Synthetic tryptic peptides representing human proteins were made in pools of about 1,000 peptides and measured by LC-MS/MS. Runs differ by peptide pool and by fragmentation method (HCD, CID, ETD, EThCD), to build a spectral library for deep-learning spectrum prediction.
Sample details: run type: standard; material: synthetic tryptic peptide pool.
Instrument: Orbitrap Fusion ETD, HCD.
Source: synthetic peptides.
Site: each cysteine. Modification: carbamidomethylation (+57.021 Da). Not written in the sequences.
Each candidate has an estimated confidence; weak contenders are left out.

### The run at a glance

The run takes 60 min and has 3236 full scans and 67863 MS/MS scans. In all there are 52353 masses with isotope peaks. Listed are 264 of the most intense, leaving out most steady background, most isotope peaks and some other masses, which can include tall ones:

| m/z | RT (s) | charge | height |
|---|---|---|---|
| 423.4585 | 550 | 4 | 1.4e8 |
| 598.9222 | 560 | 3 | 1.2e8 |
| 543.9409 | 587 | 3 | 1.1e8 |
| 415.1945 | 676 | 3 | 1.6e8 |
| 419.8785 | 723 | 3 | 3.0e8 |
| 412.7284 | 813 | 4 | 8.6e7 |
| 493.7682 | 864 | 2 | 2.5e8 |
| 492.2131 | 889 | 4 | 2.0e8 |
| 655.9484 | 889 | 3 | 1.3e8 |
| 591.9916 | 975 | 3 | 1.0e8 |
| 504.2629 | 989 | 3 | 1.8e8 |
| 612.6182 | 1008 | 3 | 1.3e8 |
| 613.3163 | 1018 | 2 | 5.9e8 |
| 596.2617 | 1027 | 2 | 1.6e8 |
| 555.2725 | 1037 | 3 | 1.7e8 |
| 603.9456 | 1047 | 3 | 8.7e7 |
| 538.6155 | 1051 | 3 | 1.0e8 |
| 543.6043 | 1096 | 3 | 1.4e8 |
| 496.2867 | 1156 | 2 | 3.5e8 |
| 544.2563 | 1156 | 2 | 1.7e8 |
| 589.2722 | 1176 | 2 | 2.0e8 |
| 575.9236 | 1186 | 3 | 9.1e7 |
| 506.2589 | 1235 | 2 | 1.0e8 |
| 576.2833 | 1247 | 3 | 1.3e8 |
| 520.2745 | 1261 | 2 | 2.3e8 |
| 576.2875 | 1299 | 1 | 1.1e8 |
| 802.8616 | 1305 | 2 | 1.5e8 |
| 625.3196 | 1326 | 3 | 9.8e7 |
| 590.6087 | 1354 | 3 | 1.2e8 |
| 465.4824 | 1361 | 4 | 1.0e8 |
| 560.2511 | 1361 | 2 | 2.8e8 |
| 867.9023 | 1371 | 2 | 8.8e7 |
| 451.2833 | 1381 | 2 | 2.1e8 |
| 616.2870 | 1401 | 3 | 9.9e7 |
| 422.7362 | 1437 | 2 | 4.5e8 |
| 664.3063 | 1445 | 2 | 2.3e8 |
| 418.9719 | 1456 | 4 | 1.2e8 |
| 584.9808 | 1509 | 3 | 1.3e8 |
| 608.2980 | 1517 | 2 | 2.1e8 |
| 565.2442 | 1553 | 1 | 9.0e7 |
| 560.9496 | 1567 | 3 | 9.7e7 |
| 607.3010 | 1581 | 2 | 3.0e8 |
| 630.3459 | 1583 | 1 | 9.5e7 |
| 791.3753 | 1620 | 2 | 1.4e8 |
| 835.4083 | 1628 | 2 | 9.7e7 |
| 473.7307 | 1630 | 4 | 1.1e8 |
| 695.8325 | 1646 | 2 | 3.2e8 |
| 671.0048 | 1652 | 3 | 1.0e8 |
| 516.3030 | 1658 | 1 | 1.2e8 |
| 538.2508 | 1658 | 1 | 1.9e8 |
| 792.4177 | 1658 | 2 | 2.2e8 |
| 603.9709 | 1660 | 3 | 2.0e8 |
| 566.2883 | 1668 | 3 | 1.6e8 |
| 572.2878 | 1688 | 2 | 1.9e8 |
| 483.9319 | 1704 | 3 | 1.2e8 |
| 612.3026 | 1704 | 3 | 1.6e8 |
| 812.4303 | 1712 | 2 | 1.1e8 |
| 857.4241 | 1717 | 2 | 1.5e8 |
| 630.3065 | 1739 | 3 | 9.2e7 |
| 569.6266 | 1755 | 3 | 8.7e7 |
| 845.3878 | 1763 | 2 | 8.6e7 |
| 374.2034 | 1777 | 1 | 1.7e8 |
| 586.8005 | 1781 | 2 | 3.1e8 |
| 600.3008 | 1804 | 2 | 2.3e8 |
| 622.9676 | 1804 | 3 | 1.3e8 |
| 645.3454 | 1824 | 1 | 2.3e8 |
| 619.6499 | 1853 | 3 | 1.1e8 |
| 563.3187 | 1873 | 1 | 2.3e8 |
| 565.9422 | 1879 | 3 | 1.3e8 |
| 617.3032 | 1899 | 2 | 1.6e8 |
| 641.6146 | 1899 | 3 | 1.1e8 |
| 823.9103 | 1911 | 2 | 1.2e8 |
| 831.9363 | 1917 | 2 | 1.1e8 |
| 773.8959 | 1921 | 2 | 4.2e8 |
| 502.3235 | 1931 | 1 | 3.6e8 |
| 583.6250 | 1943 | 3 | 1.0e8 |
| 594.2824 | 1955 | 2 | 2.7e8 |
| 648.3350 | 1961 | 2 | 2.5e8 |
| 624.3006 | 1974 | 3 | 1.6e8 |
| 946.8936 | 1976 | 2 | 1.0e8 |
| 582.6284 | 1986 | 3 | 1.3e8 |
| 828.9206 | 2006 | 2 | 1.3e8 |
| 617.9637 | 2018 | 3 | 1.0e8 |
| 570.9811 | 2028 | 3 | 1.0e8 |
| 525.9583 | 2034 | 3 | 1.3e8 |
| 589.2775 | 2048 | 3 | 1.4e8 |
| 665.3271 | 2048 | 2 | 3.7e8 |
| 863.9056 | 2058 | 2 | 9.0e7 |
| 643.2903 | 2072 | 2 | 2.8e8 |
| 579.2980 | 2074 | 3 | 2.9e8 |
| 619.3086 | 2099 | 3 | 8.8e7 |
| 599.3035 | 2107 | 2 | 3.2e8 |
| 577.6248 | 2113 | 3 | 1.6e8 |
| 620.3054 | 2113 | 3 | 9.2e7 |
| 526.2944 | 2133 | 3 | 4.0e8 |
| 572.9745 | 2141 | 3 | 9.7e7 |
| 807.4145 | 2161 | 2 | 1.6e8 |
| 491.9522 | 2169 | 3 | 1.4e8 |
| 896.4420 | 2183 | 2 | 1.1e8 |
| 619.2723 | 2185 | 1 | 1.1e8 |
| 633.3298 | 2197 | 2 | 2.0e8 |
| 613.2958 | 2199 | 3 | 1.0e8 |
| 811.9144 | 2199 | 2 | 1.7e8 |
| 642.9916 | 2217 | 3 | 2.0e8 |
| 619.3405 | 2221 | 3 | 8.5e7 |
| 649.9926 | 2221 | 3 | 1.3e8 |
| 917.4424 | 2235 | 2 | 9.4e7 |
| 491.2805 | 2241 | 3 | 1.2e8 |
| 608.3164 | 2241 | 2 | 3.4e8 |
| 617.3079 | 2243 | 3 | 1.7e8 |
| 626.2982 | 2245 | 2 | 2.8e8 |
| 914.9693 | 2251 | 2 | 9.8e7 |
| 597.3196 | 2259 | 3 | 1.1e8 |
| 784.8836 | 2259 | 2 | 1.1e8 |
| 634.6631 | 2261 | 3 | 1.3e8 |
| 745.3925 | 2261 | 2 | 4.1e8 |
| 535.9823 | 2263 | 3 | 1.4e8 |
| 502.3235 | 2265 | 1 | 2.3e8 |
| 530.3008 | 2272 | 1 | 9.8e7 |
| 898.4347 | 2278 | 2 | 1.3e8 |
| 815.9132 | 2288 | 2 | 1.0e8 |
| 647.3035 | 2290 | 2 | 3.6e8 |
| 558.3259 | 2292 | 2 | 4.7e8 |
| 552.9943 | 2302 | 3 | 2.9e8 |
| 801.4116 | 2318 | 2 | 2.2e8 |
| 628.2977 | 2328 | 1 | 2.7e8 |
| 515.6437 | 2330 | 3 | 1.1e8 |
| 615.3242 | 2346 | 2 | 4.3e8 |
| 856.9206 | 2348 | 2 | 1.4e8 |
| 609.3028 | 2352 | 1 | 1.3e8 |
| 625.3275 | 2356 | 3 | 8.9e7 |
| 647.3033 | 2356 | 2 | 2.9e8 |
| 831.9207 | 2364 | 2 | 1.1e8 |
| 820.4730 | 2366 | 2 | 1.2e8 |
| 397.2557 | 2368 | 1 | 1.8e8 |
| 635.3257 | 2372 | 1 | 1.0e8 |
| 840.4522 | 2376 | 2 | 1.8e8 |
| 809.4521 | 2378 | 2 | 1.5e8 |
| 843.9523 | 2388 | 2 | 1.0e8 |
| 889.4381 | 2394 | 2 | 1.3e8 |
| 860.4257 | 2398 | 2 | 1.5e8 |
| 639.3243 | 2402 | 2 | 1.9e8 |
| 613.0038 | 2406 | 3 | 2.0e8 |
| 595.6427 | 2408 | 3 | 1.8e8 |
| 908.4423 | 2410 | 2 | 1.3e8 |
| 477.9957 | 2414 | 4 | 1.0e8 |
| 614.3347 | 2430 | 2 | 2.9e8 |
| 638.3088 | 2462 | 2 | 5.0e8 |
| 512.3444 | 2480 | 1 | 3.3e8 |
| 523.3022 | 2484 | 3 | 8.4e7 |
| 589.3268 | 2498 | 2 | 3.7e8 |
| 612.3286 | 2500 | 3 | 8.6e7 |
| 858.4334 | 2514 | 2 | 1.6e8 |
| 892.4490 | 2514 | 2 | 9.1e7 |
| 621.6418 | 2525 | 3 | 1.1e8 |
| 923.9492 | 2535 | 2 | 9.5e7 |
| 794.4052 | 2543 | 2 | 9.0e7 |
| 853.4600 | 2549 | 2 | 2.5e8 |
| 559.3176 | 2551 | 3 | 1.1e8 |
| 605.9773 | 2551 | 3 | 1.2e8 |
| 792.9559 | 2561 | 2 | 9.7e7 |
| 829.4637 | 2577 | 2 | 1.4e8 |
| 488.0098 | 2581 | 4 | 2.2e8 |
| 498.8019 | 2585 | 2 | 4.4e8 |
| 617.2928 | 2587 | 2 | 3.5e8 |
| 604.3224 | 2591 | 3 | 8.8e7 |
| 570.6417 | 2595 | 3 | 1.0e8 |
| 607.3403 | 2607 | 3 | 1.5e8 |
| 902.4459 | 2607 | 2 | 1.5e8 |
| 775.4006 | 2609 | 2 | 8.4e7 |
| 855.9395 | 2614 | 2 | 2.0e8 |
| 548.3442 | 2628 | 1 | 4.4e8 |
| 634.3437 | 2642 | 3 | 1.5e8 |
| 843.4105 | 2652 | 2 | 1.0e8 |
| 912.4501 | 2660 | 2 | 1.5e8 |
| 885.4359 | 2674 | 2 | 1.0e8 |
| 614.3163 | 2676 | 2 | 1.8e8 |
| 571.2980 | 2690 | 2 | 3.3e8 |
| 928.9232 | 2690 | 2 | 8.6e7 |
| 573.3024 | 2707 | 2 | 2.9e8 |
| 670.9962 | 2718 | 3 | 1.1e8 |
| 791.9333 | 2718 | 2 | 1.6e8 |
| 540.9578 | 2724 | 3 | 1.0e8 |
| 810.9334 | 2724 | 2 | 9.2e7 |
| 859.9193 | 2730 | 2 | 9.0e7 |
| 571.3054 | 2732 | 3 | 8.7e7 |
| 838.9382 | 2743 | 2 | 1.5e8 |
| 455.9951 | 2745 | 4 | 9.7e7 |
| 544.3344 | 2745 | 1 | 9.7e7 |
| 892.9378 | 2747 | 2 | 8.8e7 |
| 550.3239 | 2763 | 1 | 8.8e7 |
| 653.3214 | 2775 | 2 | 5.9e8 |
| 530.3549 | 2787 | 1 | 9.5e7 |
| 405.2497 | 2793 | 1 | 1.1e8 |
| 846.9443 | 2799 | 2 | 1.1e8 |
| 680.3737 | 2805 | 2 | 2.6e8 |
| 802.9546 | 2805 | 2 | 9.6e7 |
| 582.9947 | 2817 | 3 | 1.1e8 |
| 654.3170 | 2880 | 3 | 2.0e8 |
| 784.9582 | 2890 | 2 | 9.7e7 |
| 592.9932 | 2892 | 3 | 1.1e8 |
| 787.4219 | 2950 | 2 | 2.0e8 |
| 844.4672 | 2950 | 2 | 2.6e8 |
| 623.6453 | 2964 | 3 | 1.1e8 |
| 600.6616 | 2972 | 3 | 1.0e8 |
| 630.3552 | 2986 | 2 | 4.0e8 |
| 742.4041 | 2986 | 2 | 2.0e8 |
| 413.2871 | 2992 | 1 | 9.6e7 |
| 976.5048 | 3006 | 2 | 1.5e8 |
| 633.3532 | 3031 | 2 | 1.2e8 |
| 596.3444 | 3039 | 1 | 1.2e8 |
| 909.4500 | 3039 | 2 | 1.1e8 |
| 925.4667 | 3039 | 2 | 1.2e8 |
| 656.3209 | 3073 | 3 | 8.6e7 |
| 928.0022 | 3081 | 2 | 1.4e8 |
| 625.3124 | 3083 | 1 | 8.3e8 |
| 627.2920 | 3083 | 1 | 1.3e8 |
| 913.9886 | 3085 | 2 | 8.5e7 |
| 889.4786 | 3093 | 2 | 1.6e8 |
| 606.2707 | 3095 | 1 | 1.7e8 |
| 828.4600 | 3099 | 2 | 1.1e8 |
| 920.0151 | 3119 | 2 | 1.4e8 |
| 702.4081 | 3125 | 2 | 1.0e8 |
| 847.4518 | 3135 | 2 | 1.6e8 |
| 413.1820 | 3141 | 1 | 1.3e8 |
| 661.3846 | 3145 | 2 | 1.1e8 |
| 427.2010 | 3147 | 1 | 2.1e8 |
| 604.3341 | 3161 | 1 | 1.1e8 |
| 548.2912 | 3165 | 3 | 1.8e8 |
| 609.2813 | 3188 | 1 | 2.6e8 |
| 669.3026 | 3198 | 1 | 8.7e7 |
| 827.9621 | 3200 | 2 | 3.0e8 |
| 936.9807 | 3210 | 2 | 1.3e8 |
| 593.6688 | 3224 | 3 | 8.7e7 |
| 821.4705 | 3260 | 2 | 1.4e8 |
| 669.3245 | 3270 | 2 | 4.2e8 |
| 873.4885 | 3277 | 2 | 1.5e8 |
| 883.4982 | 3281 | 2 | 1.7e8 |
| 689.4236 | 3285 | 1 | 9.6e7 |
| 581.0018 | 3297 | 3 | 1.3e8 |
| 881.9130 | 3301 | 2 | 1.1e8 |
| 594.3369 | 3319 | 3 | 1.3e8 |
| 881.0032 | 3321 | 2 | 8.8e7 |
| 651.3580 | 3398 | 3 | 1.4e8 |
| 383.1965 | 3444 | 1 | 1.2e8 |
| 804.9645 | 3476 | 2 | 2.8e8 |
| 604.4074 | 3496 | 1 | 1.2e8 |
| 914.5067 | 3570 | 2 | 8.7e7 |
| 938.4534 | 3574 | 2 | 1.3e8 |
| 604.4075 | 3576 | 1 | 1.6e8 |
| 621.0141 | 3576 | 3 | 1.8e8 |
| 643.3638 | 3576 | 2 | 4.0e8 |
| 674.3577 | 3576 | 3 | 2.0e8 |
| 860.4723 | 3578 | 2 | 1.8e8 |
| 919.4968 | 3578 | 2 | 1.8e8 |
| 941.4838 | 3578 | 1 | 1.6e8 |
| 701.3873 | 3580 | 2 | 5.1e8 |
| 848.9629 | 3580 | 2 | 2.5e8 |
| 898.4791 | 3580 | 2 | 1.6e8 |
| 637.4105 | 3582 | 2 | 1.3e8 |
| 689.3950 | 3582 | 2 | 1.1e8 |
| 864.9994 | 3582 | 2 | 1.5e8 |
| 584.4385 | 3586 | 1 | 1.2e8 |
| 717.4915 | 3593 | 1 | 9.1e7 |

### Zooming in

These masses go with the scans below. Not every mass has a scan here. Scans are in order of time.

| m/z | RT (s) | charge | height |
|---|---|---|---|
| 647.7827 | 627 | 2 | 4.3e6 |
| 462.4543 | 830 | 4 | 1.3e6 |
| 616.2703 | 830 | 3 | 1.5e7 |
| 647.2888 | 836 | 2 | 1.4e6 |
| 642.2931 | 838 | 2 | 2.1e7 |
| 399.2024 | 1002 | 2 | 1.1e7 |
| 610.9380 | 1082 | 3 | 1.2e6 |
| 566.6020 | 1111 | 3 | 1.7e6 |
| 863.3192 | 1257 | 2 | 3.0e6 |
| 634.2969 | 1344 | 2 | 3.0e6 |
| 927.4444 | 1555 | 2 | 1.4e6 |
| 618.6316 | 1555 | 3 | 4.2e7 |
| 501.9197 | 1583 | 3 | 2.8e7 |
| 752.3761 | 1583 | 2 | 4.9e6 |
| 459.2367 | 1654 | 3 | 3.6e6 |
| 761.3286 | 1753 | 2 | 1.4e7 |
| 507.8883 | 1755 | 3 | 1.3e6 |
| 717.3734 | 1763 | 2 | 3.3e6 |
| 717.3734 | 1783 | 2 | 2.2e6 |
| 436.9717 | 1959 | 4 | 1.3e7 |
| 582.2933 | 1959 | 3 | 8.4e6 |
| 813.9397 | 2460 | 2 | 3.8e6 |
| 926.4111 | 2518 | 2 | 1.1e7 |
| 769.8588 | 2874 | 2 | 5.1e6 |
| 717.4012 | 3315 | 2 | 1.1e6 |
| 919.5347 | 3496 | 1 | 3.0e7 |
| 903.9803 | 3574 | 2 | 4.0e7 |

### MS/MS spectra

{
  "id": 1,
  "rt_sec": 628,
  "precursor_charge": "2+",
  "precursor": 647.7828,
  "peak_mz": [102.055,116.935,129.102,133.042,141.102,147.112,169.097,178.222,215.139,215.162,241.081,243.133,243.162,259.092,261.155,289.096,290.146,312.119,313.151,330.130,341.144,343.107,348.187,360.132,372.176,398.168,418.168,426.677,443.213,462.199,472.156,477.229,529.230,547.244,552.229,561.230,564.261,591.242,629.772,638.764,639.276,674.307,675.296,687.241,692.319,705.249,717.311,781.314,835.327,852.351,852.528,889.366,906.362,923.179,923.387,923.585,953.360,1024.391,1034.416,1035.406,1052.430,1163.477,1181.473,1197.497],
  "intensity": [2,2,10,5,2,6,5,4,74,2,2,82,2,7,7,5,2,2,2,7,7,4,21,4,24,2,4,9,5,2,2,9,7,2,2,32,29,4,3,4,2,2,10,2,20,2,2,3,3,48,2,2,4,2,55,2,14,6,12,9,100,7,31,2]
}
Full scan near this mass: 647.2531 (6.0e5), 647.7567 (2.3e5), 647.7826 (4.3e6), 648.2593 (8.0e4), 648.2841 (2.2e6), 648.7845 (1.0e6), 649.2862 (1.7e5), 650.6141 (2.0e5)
Matched peaks:
147.11	y1 +K
261.16	y2 +N
348.19	y3 +S
477.23	y4 +E
564.26	y5 +S
692.32	y6 +Q
852.35	y7 +C
426.68	y7²⁺
923.39	y8 +A
462.20	y8²⁺
1052.43	y9 +E
1181.47	y10 +E
591.24	y10²⁺
243.13	b2 +IE
372.18	b3 +E
443.21	b4 +A
1034.42	b9
129.10	y1-H2O
674.31	y6-H2O
675.30	y6-NH3
835.33	y7-NH3
418.17	y7-NH3²⁺
906.36	y8-NH3
1035.41	y9-NH3
215.14	a2
241.08	internal EE-H2O
259.09	internal EE
289.10	internal CQ
312.12	internal EEA-H2O
330.13	internal EEA
360.13	internal ACQ
102.06	Imm-E
133.04	Imm-C(cam)
Suggested sequence: IEEACQSESNK (firm)

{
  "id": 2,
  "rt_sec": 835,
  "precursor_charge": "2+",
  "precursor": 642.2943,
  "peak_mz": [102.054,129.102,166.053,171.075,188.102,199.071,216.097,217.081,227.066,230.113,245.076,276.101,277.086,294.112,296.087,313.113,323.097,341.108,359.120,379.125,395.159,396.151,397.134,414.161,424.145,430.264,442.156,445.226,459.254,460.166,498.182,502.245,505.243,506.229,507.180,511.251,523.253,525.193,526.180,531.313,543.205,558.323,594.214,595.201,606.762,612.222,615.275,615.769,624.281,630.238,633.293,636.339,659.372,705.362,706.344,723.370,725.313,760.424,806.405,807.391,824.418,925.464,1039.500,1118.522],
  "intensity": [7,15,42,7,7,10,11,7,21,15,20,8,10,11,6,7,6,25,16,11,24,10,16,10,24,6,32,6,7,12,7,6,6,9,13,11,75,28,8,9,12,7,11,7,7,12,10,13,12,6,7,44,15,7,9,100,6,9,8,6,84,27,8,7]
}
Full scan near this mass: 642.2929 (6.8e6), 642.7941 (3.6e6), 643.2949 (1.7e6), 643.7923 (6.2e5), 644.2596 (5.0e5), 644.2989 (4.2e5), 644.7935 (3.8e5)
Matched peaks:
166.05	y1 +M[Oxidation]
294.11	y2 +Q
395.16	y3 +T
523.25	y4 +K
636.34	y5 +I
723.37	y6 +S
824.42	y7 +T
925.46	y8 +T
1039.50	y9 +N
245.08	b2 +ED
359.12	b3 +N
460.17	b4 +T
1118.52	b10
230.11	y2-CH4SO
276.10	y2-H2O
277.09	y2-NH3
459.25	y4-CH4SO
505.24	y4-H2O
506.23	y4-NH3
659.37	y6-CH4SO
705.36	y6-H2O
706.34	y6-NH3
760.42	y7-CH4SO
806.41	y7-H2O
807.39	y7-NH3
511.25	y9-H2O²⁺
227.07	b2-H2O
341.11	b3-H2O
442.16	b4-H2O
543.21	b5-H2O
630.24	b6-H2O
102.05	a1
217.08	a2
188.10	internal NT-CO
216.10	internal NT
430.26	internal TSIK
Suggested sequence: EDNTTSIKTQM[Oxidation] (firm)

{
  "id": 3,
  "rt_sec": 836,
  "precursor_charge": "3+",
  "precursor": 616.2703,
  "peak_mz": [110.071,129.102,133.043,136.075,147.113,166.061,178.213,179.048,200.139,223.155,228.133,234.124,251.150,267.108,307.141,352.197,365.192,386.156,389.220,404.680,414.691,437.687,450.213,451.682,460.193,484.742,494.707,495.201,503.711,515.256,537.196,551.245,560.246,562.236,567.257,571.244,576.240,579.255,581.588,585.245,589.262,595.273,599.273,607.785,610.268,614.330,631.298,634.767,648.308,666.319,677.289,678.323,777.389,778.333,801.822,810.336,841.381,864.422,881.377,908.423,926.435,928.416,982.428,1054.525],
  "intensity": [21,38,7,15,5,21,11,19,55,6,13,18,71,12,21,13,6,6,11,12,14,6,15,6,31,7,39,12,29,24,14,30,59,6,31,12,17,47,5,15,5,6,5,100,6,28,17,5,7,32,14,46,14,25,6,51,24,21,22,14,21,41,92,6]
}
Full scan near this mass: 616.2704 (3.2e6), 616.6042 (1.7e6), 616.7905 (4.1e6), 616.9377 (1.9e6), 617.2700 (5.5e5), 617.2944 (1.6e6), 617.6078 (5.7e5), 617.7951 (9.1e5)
Matched peaks:
450.21	y3 +M[Oxidation]QR
579.26	y4 +E
678.32	y5 +V
841.38	y6 +Y
928.42	y7 +S
677.29	y10²⁺ +HCQ
810.34	y12²⁺ +HE
228.13	b2 +NI
365.19	b3 +H
631.30	b5 +EH
460.19	b7²⁺ +CQ
503.71	b8²⁺ +S
585.25	b9²⁺ +Y
634.77	b10²⁺ +V
515.26	y4-CH4SO
562.24	y4-NH3
614.33	y5-CH4SO
777.39	y6-CH4SO
864.42	y7-CH4SO
778.33	y12-CH4SO²⁺
801.82	y12-NH3²⁺
307.14	b5-H2O²⁺
451.68	b7-NH3²⁺
494.71	b8-H2O²⁺
495.20	b8-NH3²⁺
576.24	b9-H2O²⁺
200.14	a2
610.27	prec-H2O³⁺
110.07	Imm-H
133.04	Imm-C(cam)
136.08	Imm-Y
Suggested sequence: NIHEHCQSYVEM[Oxidation]QR (firm)

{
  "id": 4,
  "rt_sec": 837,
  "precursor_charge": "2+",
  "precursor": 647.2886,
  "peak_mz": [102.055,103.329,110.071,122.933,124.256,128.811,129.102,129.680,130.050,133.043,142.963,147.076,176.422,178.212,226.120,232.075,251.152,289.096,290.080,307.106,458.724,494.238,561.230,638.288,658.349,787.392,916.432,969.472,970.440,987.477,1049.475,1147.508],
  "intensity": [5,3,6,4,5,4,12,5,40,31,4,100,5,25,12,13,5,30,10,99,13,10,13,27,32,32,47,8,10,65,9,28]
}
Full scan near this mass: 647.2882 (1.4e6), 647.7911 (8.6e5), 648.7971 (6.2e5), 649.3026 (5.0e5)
Matched peaks:
147.08	y1 +Q
307.11	y2 +C
658.35	b6
787.39	b7 +E
916.43	b8 +E
458.72	b8²⁺
987.48	b9 +A
494.24	b9²⁺
1147.51	b10 +C
130.05	y1-NH3
289.10	y2-H2O
290.08	y2-NH3
970.44	b9-NH3
638.29	prec-H2O²⁺
232.08	internal AC
102.06	Imm-E
133.04	Imm-C(cam)
Suggested sequence: KQNSSIEEACQ (firm)

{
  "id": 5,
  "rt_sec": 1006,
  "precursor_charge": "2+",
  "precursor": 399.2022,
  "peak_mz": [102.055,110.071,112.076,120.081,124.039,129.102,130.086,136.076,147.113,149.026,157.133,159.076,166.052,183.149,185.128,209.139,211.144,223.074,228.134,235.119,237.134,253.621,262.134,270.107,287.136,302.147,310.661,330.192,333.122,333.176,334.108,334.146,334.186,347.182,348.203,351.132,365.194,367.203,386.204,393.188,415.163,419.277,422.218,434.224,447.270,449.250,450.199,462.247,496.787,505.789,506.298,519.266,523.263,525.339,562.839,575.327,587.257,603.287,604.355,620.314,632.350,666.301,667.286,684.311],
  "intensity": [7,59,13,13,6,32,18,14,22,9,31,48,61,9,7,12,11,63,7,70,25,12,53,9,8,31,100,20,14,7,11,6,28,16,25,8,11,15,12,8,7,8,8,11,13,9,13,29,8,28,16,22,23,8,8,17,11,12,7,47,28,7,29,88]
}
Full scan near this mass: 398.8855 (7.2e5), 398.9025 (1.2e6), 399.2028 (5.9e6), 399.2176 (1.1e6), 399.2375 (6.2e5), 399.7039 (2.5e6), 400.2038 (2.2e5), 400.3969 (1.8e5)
Matched peaks:
166.05	y1 +M[Oxidation]
223.07	y2 +G
351.13	y3 +Q
450.20	y4 +V
587.26	y5 +H
684.31	y6 +P
211.14	b2 +IP
348.20	b3 +H
447.27	b4 +V
575.33	b5 +Q
632.35	b6 +G
102.06	y1-CH4SO
159.08	y2-CH4SO
287.14	y3-CH4SO
333.12	y3-H2O
334.11	y3-NH3
386.20	y4-CH4SO
523.26	y5-CH4SO
620.31	y6-CH4SO
667.29	y6-NH3
334.15	y6-NH3²⁺
330.19	b3-H2O
183.15	a2
419.28	a4
604.36	a6
367.20	prec-CH4SO²⁺
334.19	internal PHV
365.19	internal HVQ
422.22	internal HVQG
462.25	internal PHVQ
519.27	internal PHVQG
110.07	Imm-H
Suggested sequence: IPHVQGM[Oxidation] (firm)

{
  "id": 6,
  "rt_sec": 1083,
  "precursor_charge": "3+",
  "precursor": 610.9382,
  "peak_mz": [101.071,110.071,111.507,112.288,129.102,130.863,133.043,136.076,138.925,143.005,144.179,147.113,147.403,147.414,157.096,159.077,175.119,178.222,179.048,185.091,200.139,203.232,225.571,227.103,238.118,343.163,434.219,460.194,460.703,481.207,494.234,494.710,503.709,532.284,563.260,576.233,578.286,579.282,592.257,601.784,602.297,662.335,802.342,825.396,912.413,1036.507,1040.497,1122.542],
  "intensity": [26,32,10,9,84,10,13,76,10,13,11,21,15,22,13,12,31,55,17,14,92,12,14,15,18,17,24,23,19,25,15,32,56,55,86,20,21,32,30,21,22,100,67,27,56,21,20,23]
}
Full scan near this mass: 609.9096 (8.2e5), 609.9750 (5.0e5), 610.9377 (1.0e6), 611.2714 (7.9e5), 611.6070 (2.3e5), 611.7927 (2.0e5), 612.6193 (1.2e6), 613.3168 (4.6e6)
Compared with scan 3, the neutral mass is about 16.00 Da lighter. The peaks in common include that scan's b7²⁺ and b8²⁺. Shifted by that mass: scan 3's y3 to 434.22, y4 to 563.26, y5 to 662.34, y6 to 825.40, y7 to 912.41.
Matched peaks:
175.12	y1 +R
434.22	y3 +MQ
563.26	y4 +E
662.34	y5 +V
825.40	y6 +Y
912.41	y7 +S
1040.50	y8 +Q
802.34	y12²⁺
494.23	b4
460.19	b7²⁺ +HCQ
503.71	b8²⁺ +S
592.26	y9-NH3²⁺
494.71	b8-H2O²⁺
576.23	b9-H2O²⁺
200.14	a2
101.07	Imm-Q
110.07	Imm-H
133.04	Imm-C(cam)
136.08	Imm-Y
460.70	b7²⁺+i
Suggested sequence: NIHEHCQSYVEMQR (firm)

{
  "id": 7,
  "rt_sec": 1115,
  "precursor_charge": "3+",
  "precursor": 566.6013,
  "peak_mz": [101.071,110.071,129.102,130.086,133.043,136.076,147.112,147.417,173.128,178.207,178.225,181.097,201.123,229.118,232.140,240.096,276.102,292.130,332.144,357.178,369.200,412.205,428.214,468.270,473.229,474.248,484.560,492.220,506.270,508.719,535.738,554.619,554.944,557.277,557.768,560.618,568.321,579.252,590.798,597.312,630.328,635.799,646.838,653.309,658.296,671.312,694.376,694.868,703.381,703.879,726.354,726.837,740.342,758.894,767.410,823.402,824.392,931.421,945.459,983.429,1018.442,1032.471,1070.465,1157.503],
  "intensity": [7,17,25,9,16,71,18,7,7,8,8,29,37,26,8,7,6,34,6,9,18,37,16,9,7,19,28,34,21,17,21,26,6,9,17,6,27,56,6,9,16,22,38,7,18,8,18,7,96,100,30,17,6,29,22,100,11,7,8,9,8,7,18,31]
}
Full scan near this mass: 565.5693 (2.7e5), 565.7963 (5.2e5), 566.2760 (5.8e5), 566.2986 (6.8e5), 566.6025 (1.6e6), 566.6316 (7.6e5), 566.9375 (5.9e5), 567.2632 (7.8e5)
Matched peaks:
232.14	y2 +GR
369.20	y3 +H
468.27	y4 +V
597.31	y5 +E
726.35	y6 +E
823.40	y7 +P
412.21	y7²⁺
983.43	y8 +C
492.22	y8²⁺
1070.47	y9 +S
535.74	y9²⁺
1157.50	y10 +S
579.25	y10²⁺
635.80	y11²⁺ +I
671.31	y12²⁺ +A
229.12	b2 +VE
357.18	b3 +Q
428.21	b4 +A
726.84	y13-NH3²⁺
201.12	a2
101.07	Imm-Q
110.07	Imm-H
133.04	Imm-C(cam)
824.39	y7+i
Suggested sequence: VEQAISSCPEEVHGR (firm)

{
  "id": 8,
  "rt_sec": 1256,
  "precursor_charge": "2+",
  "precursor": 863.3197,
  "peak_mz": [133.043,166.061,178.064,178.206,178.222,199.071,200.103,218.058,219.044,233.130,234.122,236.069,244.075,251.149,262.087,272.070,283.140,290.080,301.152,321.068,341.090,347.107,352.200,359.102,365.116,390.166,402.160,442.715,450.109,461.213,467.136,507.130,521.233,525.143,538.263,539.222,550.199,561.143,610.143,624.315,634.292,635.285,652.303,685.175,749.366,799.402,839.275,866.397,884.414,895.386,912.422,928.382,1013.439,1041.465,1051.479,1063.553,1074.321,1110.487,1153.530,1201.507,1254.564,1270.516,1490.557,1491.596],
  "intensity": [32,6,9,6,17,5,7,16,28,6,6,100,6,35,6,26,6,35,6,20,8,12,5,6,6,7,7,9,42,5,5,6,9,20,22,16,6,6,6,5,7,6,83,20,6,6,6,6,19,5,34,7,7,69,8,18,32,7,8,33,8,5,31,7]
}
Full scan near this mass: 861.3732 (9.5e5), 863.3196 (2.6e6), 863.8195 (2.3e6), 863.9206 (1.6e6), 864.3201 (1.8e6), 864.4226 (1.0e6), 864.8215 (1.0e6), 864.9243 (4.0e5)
Matched peaks:
236.07	y2 +CG
365.12	y3 +E
525.14	y4 +C
685.18	y5 +C
1074.32	y8 +PYE
251.15	b2 +IH
352.20	b3 +T
538.26	b5 +GE
652.30	b6 +N
749.37	b7 +P
912.42	b8 +Y
1041.47	b9 +E
521.23	b9²⁺
1201.51	b10 +C
1490.56	b12 +CE
218.06	y2-H2O
347.11	y3-H2O
507.13	y4-H2O
634.29	b6-H2O
635.29	b6-NH3
895.39	b8-NH3
624.32	a6
262.09	internal EC-CO
272.07	internal EC-H2O
290.08	internal EC
321.07	internal CC
390.17	internal PYE
402.16	internal TGEN
450.11	internal ECC
550.20	internal PYEC
610.14	internal CCEC
839.28	internal PYECCE
133.04	Imm-C(cam)
Suggested sequence: IHTGENPYECCECG (firm)

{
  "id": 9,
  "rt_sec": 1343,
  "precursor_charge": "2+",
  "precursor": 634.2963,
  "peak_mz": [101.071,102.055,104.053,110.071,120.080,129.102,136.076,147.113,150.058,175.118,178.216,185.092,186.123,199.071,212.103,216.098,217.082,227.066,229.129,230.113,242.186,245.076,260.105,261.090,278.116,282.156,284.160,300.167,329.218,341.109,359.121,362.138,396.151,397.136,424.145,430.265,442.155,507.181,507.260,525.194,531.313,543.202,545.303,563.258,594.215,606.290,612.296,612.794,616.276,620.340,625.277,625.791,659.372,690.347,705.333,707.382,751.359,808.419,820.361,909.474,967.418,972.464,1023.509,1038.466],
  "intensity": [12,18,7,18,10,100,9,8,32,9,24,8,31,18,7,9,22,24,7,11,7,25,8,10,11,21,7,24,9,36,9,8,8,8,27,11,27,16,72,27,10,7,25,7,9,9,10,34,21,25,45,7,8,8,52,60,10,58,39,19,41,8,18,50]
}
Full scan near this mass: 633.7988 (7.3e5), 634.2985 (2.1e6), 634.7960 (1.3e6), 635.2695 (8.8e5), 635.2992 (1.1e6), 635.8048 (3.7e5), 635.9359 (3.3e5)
Relative to scan 2, the neutral mass is about 16.00 Da lighter. Recurring here: scan 2's b2 and b3. Moved by the same mass: that scan's y1 to 150.06, y2 to 278.12, y4 to 507.26, y5 to 620.34, y6 to 707.38.
Matched peaks:
150.06	y1 +M
278.12	y2 +Q
507.26	y4 +KT
620.34	y5 +I
707.38	y6 +S
808.42	y7 +T
909.47	y8 +T
1023.51	y9 +N
245.08	b2 +ED
359.12	b3 +N
260.11	y2-H2O
261.09	y2-NH3
362.14	y3-NH3
690.35	y6-NH3
227.07	b2-H2O
341.11	b3-H2O
442.16	b4-H2O
543.20	b5-H2O
972.46	b9-H2O
102.06	a1
217.08	a2
625.28	prec-H2O²⁺
625.79	prec-NH3²⁺
212.10	internal TQ-H2O
216.10	internal NT
230.11	internal TQ
242.19	internal IK
329.22	internal SIK
430.27	internal TSIK
101.07	Imm-Q
104.05	Imm-M
Suggested sequence: EDNTTSIKTQM (firm)

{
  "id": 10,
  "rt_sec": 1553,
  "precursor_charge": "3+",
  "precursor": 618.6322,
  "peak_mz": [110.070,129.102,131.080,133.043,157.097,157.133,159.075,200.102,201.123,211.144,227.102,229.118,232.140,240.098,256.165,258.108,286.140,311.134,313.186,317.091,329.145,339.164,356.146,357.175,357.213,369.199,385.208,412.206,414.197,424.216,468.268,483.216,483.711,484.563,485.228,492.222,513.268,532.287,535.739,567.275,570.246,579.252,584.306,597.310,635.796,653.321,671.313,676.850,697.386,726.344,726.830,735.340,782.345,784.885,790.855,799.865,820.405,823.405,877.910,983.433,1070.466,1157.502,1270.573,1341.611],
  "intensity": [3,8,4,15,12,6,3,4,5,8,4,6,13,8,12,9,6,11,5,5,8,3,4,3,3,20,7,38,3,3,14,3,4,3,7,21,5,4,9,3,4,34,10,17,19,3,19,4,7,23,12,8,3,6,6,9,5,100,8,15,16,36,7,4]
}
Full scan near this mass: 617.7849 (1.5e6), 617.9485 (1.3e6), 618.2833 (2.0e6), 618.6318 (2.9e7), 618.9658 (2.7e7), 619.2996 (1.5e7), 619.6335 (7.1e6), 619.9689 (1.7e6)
Against scan 7, this peptide measures about 156.09 Da heavier. Shared peaks include that scan's y8, y8²⁺, y9, y9²⁺, y10, y10²⁺, y11²⁺ and y12²⁺. Moved by the same mass: that scan's b2 to 385.21 (b4 here), b3 to 513.27 (b5 here), b4 to 584.31 (b6 here).
Matched peaks:
232.14	y2 +GR
369.20	y3 +H
468.27	y4 +V
597.31	y5 +E
726.34	y6 +E
823.41	y7 +P
412.21	y7²⁺
983.43	y8 +C
492.22	y8²⁺
1070.47	y9 +S
535.74	y9²⁺
1157.50	y10 +S
579.25	y10²⁺
1270.57	y11 +I
635.80	y11²⁺
1341.61	y12 +A
671.31	y12²⁺
735.34	y13²⁺ +Q
799.87	y14²⁺ +E
877.91	y16²⁺ +GV
157.10	b2 +VG
256.17	b3 +V
385.21	b4 +E
513.27	b5 +Q
584.31	b6 +A
697.39	b7 +I
483.22	y8-H2O²⁺
483.71	y8-NH3²⁺
570.25	y10-H2O²⁺
726.83	y13-NH3²⁺
790.86	y14-H2O²⁺
567.28	b6-NH3
129.10	a2
357.21	a4
200.10	internal QA
201.12	internal IS
227.10	internal PE
229.12	internal VE
240.10	internal EQ-H2O
258.11	internal EQ
286.14	internal GVE
311.13	internal EQA-H2O
313.19	internal QAI
329.15	internal EQA
339.16	internal VEQ-H2O
356.15	internal PEE
357.18	internal VEQ
414.20	internal GVEQ
110.07	Imm-H
133.04	Imm-C(cam)
Suggested sequence: VGVEQAISSCPEEVHGR (firm)

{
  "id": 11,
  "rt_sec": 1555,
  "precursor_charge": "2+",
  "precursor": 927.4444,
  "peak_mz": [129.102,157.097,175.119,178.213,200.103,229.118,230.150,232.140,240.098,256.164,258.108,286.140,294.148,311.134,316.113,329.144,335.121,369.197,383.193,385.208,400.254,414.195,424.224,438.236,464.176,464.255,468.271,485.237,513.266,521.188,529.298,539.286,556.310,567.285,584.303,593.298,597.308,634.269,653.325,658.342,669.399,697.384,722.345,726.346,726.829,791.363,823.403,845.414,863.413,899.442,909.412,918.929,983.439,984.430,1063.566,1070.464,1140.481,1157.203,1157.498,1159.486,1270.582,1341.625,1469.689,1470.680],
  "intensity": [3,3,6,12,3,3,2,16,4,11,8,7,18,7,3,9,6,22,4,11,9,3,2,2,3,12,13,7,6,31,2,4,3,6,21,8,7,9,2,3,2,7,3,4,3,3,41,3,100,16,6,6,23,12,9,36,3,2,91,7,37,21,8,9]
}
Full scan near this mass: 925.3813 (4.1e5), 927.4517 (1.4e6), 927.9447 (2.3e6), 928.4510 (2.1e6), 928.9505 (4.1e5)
The same neutral mass as scan 10, in a different charge state and at about the same time. Shared peaks include that scan's y5, y6, y7, y8, y9, y10, y11 and y12.
Matched peaks:
175.12	y1 +R
232.14	y2 +G
369.20	y3 +H
468.27	y4 +V
597.31	y5 +E
726.35	y6 +E
823.40	y7 +P
983.44	y8 +C
1070.46	y9 +S
1157.50	y10 +S
1270.58	y11 +I
1341.63	y12 +A
1469.69	y13 +Q
157.10	b2 +VG
256.16	b3 +V
385.21	b4 +E
513.27	b5 +Q
584.30	b6 +A
697.38	b7 +I
1140.48	y10-NH3
726.83	y13-NH3²⁺
129.10	a2
556.31	a6
669.40	a7
918.93	prec-NH3²⁺
200.10	internal QA
229.12	internal VE
240.10	internal EQ-H2O
258.11	internal EQ
286.14	internal GVE
311.13	internal EQA-H2O
329.14	internal EQA
414.20	internal GVEQ
984.43	y8+i
1470.68	y13+i
Suggested sequence: VGVEQAISSCPEEVHGR (firm)

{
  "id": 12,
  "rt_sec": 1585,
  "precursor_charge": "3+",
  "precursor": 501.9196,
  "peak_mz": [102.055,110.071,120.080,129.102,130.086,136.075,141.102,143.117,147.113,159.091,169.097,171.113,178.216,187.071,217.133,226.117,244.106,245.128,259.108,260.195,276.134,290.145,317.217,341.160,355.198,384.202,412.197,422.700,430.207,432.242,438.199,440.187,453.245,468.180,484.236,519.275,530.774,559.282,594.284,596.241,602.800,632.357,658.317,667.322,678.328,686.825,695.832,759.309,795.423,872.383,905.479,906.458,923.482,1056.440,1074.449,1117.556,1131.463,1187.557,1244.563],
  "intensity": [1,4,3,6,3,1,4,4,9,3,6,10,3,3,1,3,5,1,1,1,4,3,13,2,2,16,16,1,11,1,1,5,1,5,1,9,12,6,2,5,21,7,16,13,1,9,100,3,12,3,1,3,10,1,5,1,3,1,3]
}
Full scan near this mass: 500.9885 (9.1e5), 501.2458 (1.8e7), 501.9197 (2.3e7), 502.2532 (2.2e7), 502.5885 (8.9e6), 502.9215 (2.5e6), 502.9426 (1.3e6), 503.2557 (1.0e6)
Matched peaks:
147.11	y1 +K
260.20	y2 +L
317.22	y3 +G
432.24	y4 +D
519.28	y5 +S
632.36	y6 +L
795.42	y7 +Y
923.48	y8 +Q
530.77	y9²⁺ +H
1117.56	y10 +G
559.28	y10²⁺
602.80	y11²⁺ +S
667.32	y12²⁺ +E
695.83	y13²⁺ +G
171.11	b2 +LG
872.38	b8
1244.56	b12
129.10	y1-H2O
130.09	y1-NH3
905.48	y8-H2O
906.46	y8-NH3
453.25	y8-H2O²⁺
658.32	y12-H2O²⁺
686.83	y13-H2O²⁺
484.24	b9-H2O²⁺
143.12	a2
187.07	internal GE
102.06	Imm-E
110.07	Imm-H
136.08	Imm-Y
Suggested sequence: LGESGHQYLSDGLK (firm)

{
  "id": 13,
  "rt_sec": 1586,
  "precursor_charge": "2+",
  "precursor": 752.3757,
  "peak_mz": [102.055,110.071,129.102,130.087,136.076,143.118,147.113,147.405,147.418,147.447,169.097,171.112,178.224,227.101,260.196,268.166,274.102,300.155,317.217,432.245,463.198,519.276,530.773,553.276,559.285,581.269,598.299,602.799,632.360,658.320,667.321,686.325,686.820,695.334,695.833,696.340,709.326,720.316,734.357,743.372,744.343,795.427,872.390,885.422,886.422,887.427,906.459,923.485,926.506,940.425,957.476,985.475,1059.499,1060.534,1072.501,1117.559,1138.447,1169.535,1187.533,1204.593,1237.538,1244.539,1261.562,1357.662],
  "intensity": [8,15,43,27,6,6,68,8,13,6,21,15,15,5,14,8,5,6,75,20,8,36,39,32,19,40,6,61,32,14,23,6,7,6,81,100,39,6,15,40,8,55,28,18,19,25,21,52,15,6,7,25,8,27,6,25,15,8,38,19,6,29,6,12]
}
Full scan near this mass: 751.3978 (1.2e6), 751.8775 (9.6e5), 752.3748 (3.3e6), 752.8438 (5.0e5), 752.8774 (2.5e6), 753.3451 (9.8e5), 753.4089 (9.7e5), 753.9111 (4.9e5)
The same neutral mass as scan 12, in a different charge state and at about the same time. Recurring here: scan 12's y7, y8, y9²⁺, y10, y10²⁺, y11²⁺, y12²⁺ and y13²⁺.
Matched peaks:
147.11	y1 +K
260.20	y2 +L
317.22	y3 +G
432.25	y4 +D
519.28	y5 +S
632.36	y6 +L
795.43	y7 +Y
923.49	y8 +Q
1060.53	y9 +H
530.77	y9²⁺
1117.56	y10 +G
559.29	y10²⁺
1204.59	y11 +S
602.80	y11²⁺
667.32	y12²⁺ +E
695.83	y13²⁺ +G
171.11	b2 +LG
300.16	b3 +E
581.27	b6 +SGH
709.33	b7 +Q
872.39	b8 +Y
985.48	b9 +L
1072.50	b10 +S
1187.53	b11 +D
1244.54	b12 +G
129.10	y1-H2O
130.09	y1-NH3
906.46	y8-NH3
658.32	y12-H2O²⁺
686.82	y13-H2O²⁺
143.12	a2
553.28	a6
957.48	a9
743.37	prec-H2O²⁺
274.10	internal GES
102.06	Imm-E
110.07	Imm-H
136.08	Imm-Y
696.34	y13²⁺+i
Suggested sequence: LGESGHQYLSDGLK (firm)

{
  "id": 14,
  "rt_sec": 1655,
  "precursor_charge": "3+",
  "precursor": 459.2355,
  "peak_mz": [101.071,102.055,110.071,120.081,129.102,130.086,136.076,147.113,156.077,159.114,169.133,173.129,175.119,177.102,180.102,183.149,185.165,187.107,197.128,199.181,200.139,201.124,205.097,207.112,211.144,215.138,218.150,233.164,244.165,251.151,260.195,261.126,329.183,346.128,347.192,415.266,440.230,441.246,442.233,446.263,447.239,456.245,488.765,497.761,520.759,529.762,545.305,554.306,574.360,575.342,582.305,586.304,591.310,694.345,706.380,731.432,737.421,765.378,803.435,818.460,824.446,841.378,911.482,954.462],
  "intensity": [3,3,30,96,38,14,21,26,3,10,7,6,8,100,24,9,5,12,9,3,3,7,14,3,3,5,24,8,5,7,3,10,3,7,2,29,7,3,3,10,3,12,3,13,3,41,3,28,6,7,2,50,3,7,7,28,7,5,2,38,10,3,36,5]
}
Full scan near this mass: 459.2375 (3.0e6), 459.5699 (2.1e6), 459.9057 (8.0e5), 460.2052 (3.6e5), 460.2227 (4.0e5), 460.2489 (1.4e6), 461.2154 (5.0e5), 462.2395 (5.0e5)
Matched peaks:
147.11	y1 +K
218.15	y2 +A
347.19	y3 +E
446.26	y4 +V
574.36	y5 +K
737.42	y6 +Y
824.45	y7 +S
911.48	y8 +S
456.25	y8²⁺
529.76	y9²⁺ +M[Oxidation]
586.30	y10²⁺ +L
440.23	y11³⁺ +F
205.10	b2 +GF
129.10	y1-H2O
130.09	y1-NH3
200.14	y2-H2O
201.12	y2-NH3
329.18	y3-H2O
447.24	y8-H2O²⁺
497.76	y9-CH4SO²⁺
520.76	y9-H2O²⁺
554.31	y10-CH4SO²⁺
177.10	a2
261.13	internal LM[Oxidation]
102.06	Imm-E
120.08	Imm-F
136.08	Imm-Y
Suggested sequence: GFLM[Oxidation]SSYKVEAK (firm)

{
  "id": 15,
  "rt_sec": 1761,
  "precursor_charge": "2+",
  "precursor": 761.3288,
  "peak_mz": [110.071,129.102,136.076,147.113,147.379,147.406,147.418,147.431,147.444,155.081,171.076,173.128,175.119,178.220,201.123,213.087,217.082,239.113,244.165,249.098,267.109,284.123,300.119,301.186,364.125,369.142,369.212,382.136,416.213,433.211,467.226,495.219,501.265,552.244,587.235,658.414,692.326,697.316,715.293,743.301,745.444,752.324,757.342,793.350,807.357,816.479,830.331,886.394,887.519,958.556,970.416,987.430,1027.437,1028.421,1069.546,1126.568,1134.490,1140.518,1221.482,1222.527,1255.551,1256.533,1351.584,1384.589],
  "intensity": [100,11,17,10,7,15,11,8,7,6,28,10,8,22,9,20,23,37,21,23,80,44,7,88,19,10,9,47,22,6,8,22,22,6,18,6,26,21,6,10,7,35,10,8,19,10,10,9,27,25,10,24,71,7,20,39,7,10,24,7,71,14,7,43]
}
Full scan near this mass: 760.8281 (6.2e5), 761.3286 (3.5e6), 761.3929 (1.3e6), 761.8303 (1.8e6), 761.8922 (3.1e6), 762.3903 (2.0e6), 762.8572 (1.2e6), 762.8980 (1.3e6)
Matched peaks:
147.11	y1 +K
244.17	y2 +P
301.19	y3 +G
416.21	y4 +D
692.33	y6 +FE
807.36	y7 +D
970.42	y8 +Y
1027.44	y9 +G
1140.52	y10 +I
1255.55	y11 +D
1384.59	y12 +E
267.11	b2 +HE
382.14	b3 +D
495.22	b4 +I
552.24	b5 +G
830.33	b7 +YD
1221.48	b10 +FED
129.10	y1-H2O
249.10	b2-H2O
364.13	b3-H2O
239.11	a2
467.23	a4
752.32	prec-H2O²⁺
155.08	internal GP
110.07	Imm-H
136.08	Imm-Y
Suggested sequence: HEDIGYDFEDGPK (firm)

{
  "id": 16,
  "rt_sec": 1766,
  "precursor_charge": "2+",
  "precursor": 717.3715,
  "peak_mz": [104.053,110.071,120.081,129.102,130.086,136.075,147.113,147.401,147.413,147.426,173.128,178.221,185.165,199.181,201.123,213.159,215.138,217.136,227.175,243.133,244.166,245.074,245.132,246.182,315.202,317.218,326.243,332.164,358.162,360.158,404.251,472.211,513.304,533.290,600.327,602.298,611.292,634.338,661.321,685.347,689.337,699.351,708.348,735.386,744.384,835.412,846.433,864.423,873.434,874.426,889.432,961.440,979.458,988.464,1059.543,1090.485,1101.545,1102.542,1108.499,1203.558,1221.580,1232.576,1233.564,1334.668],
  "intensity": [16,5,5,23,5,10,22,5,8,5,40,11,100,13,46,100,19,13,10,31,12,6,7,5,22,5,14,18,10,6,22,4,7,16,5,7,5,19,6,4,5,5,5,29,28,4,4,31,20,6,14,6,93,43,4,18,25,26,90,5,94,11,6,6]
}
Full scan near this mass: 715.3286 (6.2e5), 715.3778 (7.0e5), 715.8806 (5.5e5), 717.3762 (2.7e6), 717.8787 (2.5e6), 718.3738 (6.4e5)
Matched peaks:
147.11	y1 +K
246.18	y2 +V
317.22	y3 +A
404.25	y4 +S
533.29	y5 +E
634.34	y6 +T
735.39	y7 +T
864.42	y8 +E
979.46	y9 +D
1108.50	y10 +E
1221.58	y11 +L
611.29	y11²⁺
1334.67	y12 +L
213.16	b2 +VL
326.24	b3 +L
699.35	b6 +EDE
129.10	y1-H2O
130.09	y1-NH3
961.44	y9-H2O
1090.49	y10-H2O
1203.56	y11-H2O
185.17	a2
199.18	internal LL-CO
215.14	internal LE-CO
227.18	internal LL
243.13	internal LE
245.07	internal ED
358.16	internal LED
Suggested sequence: VLLEDETTESAVK (firm)

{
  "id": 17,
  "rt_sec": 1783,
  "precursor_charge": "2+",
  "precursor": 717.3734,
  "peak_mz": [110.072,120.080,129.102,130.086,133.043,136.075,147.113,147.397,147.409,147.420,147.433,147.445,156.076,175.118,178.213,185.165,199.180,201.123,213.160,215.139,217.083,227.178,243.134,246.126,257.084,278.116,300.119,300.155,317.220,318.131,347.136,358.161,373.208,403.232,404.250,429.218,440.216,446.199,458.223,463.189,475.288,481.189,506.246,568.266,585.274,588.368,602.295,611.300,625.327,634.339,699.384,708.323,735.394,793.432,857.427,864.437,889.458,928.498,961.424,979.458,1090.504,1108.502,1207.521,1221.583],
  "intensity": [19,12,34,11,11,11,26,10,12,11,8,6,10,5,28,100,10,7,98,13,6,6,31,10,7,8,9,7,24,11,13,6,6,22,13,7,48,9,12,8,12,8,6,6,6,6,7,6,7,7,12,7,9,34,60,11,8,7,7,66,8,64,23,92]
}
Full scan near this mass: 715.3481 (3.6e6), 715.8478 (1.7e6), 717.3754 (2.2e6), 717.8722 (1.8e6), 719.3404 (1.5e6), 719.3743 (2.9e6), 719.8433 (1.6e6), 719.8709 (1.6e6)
The same precursor as scan 16 and at about the same time. Recurring here: scan 16's y4, y6, y7, y8, y9, y10, y11 and y11²⁺.
Matched peaks:
147.11	y1 +K
317.22	y3 +AV
404.25	y4 +S
634.34	y6 +TE
735.39	y7 +T
864.44	y8 +E
979.46	y9 +D
1108.50	y10 +E
1221.58	y11 +L
611.30	y11²⁺
213.16	b2 +VL
129.10	y1-H2O
130.09	y1-NH3
602.30	y11-H2O²⁺
185.17	a2
199.18	internal LL-CO
215.14	internal LE-CO
217.08	internal ES
227.18	internal LL
243.13	internal LE
300.12	internal TES-H2O
318.13	internal TES
358.16	internal LED
Suggested sequence: VLLEDETTESAVK (firm)

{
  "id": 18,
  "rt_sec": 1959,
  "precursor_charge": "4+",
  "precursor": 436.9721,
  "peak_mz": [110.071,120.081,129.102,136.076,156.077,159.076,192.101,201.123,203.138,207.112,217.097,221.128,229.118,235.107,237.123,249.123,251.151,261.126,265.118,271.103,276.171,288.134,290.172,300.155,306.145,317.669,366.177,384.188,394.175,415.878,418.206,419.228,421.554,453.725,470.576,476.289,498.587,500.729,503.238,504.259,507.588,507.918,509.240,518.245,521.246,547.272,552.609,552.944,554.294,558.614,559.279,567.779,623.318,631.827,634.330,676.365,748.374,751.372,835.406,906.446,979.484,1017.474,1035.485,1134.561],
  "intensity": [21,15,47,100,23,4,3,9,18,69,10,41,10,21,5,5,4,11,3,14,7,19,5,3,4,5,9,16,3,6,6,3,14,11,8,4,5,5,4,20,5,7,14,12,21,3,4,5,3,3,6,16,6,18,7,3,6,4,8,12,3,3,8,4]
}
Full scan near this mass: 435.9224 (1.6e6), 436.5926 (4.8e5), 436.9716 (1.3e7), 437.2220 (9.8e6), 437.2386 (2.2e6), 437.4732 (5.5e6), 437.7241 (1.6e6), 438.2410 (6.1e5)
Matched peaks:
156.08	y1 +H
271.10	y2 +D
384.19	y3 +L
521.25	y4 +H
261.13	y4²⁺
634.33	y5 +L
317.67	y5²⁺
748.37	y6 +N
835.41	y7 +S
418.21	y7²⁺
906.45	y8 +A
453.73	y8²⁺
1035.49	y9 +E
518.25	y9²⁺
1134.56	y10 +V
567.78	y10²⁺
631.83	y11²⁺ +K
421.55	y11³⁺
470.58	y12³⁺ +F
504.26	y13³⁺ +T
558.61	y14³⁺ +Y
235.11	b2 +AY
366.18	y3-H2O
503.24	y4-H2O
1017.47	y9-H2O
509.24	y9-H2O²⁺
623.32	y11-NH3²⁺
217.10	b2-H2O
979.48	b9-H2O
547.27	b10-H2O²⁺
207.11	a2
159.08	internal AS
201.12	internal VE-CO
221.13	internal TF-CO
229.12	internal VE
237.12	internal YT-CO
249.12	internal TF
251.15	internal LH
265.12	internal YT
276.17	internal FK
300.16	internal VEA
476.29	internal TFKV
110.07	Imm-H
120.08	Imm-F
136.08	Imm-Y
Suggested sequence: AYTFKVEASNLHLDH (firm)

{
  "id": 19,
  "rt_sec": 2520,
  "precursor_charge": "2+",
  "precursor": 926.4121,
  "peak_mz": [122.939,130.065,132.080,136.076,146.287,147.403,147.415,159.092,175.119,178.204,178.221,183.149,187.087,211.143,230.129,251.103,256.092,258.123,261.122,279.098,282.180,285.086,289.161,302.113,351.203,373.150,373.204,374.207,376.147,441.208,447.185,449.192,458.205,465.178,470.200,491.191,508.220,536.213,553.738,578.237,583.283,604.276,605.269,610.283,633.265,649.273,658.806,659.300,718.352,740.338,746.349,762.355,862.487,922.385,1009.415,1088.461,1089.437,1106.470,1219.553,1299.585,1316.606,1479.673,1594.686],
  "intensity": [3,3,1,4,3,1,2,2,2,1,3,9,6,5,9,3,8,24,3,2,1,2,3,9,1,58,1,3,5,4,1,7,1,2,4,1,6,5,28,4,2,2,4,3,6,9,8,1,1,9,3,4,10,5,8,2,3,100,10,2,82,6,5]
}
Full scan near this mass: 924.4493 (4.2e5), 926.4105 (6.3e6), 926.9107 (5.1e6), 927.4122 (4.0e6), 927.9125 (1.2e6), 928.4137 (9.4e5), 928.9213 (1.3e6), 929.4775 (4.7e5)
Matched peaks:
175.12	y1 +R
289.16	y3 +GG
449.19	y4 +C
578.24	y5 +E
649.27	y6 +A
762.36	y7 +I
922.39	y8 +C
1009.42	y9 +S
1106.47	y10 +P
553.74	y10²⁺
1219.55	y11 +L
610.28	y11²⁺
1316.61	y12 +P
658.81	y12²⁺
1479.67	y13 +Y
740.34	y13²⁺
1594.69	y14 +D
258.12	b2 +AW
373.15	b3 +D
536.21	b4 +Y
633.27	b5 +P
746.35	b6 +L
1088.46	y10-H2O
1089.44	y10-NH3
1299.59	y12-NH3
230.13	a2
508.22	a4
605.27	a5
718.35	a6
183.15	internal PL-CO
211.14	internal PL
251.10	internal DY-CO
261.12	internal YP
279.10	internal DY
302.11	internal WD
374.21	internal YPL
376.15	internal DYP
458.21	internal LPSC
465.18	internal WDY
136.08	Imm-Y
159.09	Imm-W
659.30	y12²⁺+i
Suggested sequence: AWDYPLPSCIAECGGR (firm)

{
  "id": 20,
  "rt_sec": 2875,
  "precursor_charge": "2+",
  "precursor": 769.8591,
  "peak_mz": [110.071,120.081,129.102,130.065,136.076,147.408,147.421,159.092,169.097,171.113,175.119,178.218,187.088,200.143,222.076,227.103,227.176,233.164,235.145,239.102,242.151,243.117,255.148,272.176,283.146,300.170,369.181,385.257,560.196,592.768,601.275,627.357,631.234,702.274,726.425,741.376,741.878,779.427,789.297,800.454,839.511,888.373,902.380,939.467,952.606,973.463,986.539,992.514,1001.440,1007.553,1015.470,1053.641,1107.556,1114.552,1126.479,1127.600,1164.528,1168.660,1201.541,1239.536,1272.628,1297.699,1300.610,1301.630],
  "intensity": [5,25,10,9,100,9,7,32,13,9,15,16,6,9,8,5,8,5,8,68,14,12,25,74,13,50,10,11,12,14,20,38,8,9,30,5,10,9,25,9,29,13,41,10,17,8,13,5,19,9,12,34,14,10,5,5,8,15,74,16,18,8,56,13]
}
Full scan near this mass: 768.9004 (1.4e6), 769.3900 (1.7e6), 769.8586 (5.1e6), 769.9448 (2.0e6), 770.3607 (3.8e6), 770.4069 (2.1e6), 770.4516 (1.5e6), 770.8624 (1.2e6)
Matched peaks:
239.10	y2 +YG
1239.54	y11
300.17	b2 +WL
779.43	b7
1201.54	b10 +CFD
601.28	b10²⁺
1300.61	b11 +V
272.18	a2
385.26	a3
1272.63	a11
227.18	internal LL
560.20	internal HCFD
110.07	Imm-H
120.08	Imm-F
136.08	Imm-Y
159.09	Imm-W
1301.63	b11+i
Suggested sequence: WLLSAAHCFDVYG (firm)

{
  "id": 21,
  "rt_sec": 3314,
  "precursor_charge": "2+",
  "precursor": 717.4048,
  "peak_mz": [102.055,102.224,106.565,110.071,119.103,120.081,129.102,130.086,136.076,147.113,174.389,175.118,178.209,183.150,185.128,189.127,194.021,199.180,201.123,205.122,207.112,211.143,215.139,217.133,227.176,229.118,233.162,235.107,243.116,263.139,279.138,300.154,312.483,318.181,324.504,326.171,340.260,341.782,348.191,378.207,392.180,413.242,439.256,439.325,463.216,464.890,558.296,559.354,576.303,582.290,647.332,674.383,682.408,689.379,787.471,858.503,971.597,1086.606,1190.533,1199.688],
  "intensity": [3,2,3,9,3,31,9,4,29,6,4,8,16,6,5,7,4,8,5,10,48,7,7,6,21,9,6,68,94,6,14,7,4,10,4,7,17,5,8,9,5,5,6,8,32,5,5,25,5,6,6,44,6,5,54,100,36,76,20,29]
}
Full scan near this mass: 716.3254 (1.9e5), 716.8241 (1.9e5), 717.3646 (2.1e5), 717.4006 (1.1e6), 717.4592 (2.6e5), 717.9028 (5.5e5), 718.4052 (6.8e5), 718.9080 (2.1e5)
Matched peaks:
175.12	y1 +R
559.35	y5
674.38	y6 +D
787.47	y7 +L
858.50	y8 +A
971.60	y9 +I
1086.61	y10 +D
1199.69	y11 +L
235.11	b2 +AY
348.19	b3 +L
463.22	b4 +D
576.30	b5 +I
647.33	b6 +A
558.30	b5-H2O
207.11	a2
185.13	internal IA
201.12	internal LS
229.12	internal LD
300.15	internal DIA
392.18	internal YLD
413.24	internal LDIA
136.08	Imm-Y
Suggested sequence: AYLDIALDALSIR (firm)

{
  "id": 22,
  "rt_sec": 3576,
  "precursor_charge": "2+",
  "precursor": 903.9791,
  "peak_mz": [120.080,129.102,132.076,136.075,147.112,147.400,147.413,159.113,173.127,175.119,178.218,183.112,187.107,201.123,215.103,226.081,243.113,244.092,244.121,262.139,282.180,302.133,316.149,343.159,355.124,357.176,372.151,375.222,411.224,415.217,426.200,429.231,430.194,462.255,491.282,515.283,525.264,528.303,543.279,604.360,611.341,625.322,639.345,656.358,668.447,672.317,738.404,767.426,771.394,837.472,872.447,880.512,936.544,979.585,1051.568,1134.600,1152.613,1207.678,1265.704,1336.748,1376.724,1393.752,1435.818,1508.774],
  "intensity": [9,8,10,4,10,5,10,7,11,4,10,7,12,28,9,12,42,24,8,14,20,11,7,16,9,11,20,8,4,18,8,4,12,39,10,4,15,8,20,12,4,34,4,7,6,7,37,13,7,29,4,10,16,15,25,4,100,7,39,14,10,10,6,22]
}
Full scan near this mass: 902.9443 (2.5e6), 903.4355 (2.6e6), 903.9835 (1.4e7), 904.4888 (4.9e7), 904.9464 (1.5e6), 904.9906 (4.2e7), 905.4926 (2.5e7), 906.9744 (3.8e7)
Matched peaks:
147.11	y1 +K
491.28	y5
604.36	y6 +L
767.43	y7 +Y
880.51	y8 +I
979.59	y9 +V
1207.68	y11 +DI
1336.75	y12 +E
1435.82	y13 +V
243.11	b2 +NQ
372.15	b3 +E
129.10	y1-H2O
187.11	y2-NH3
226.08	b2-NH3
355.12	b3-NH3
357.18	internal QEV
136.08	Imm-Y
244.12	b2+i
Suggested sequence: NQEVEDIVIYLSSLGK (firm)
Probable co-eluting peptide: ISVDQITDVVLYSLDK, 2+, precursor 904.49. Ions: b2 201.12, y2 262.14, y3 375.22, b4 415.22, y4 462.26, b5 543.28, y5 625.32, b6 656.36, y6 738.40, y7 837.47, y8 936.54, y9 1051.57, y10 1152.61, y11 1265.70, y12 1393.75, y13 1508.77

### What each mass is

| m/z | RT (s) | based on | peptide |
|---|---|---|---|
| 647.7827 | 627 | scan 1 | IEEACQSESNK |
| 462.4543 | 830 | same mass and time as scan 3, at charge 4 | NIHEHCQSYVEM[Oxidation]QR |
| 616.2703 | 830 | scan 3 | NIHEHCQSYVEM[Oxidation]QR |
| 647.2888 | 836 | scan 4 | KQNSSIEEACQ |
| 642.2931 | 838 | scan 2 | EDNTTSIKTQM[Oxidation] |
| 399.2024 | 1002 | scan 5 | IPHVQGM[Oxidation] |
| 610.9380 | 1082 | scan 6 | NIHEHCQSYVEMQR |
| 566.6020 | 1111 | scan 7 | VEQAISSCPEEVHGR |
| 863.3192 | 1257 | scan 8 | IHTGENPYECCECG |
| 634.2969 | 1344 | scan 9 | EDNTTSIKTQM |
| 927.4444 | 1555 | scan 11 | VGVEQAISSCPEEVHGR |
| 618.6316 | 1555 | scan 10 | VGVEQAISSCPEEVHGR |
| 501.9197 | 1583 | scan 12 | LGESGHQYLSDGLK |
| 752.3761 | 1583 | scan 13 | LGESGHQYLSDGLK |
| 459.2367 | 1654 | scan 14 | GFLM[Oxidation]SSYKVEAK |
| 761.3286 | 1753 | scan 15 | HEDIGYDFEDGPK |
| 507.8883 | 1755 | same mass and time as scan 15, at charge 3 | HEDIGYDFEDGPK |
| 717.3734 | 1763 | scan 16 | VLLEDETTESAVK |
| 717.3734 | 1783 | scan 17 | VLLEDETTESAVK |
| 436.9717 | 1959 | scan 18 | AYTFKVEASNLHLDH |
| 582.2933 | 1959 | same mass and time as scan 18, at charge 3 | AYTFKVEASNLHLDH |
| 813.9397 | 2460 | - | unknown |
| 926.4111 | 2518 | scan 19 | AWDYPLPSCIAECGGR |
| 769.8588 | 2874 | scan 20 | WLLSAAHCFDVYG |
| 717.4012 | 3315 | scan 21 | AYLDIALDALSIR |
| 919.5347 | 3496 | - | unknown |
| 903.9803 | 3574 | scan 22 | NQEVEDIVIYLSSLGK |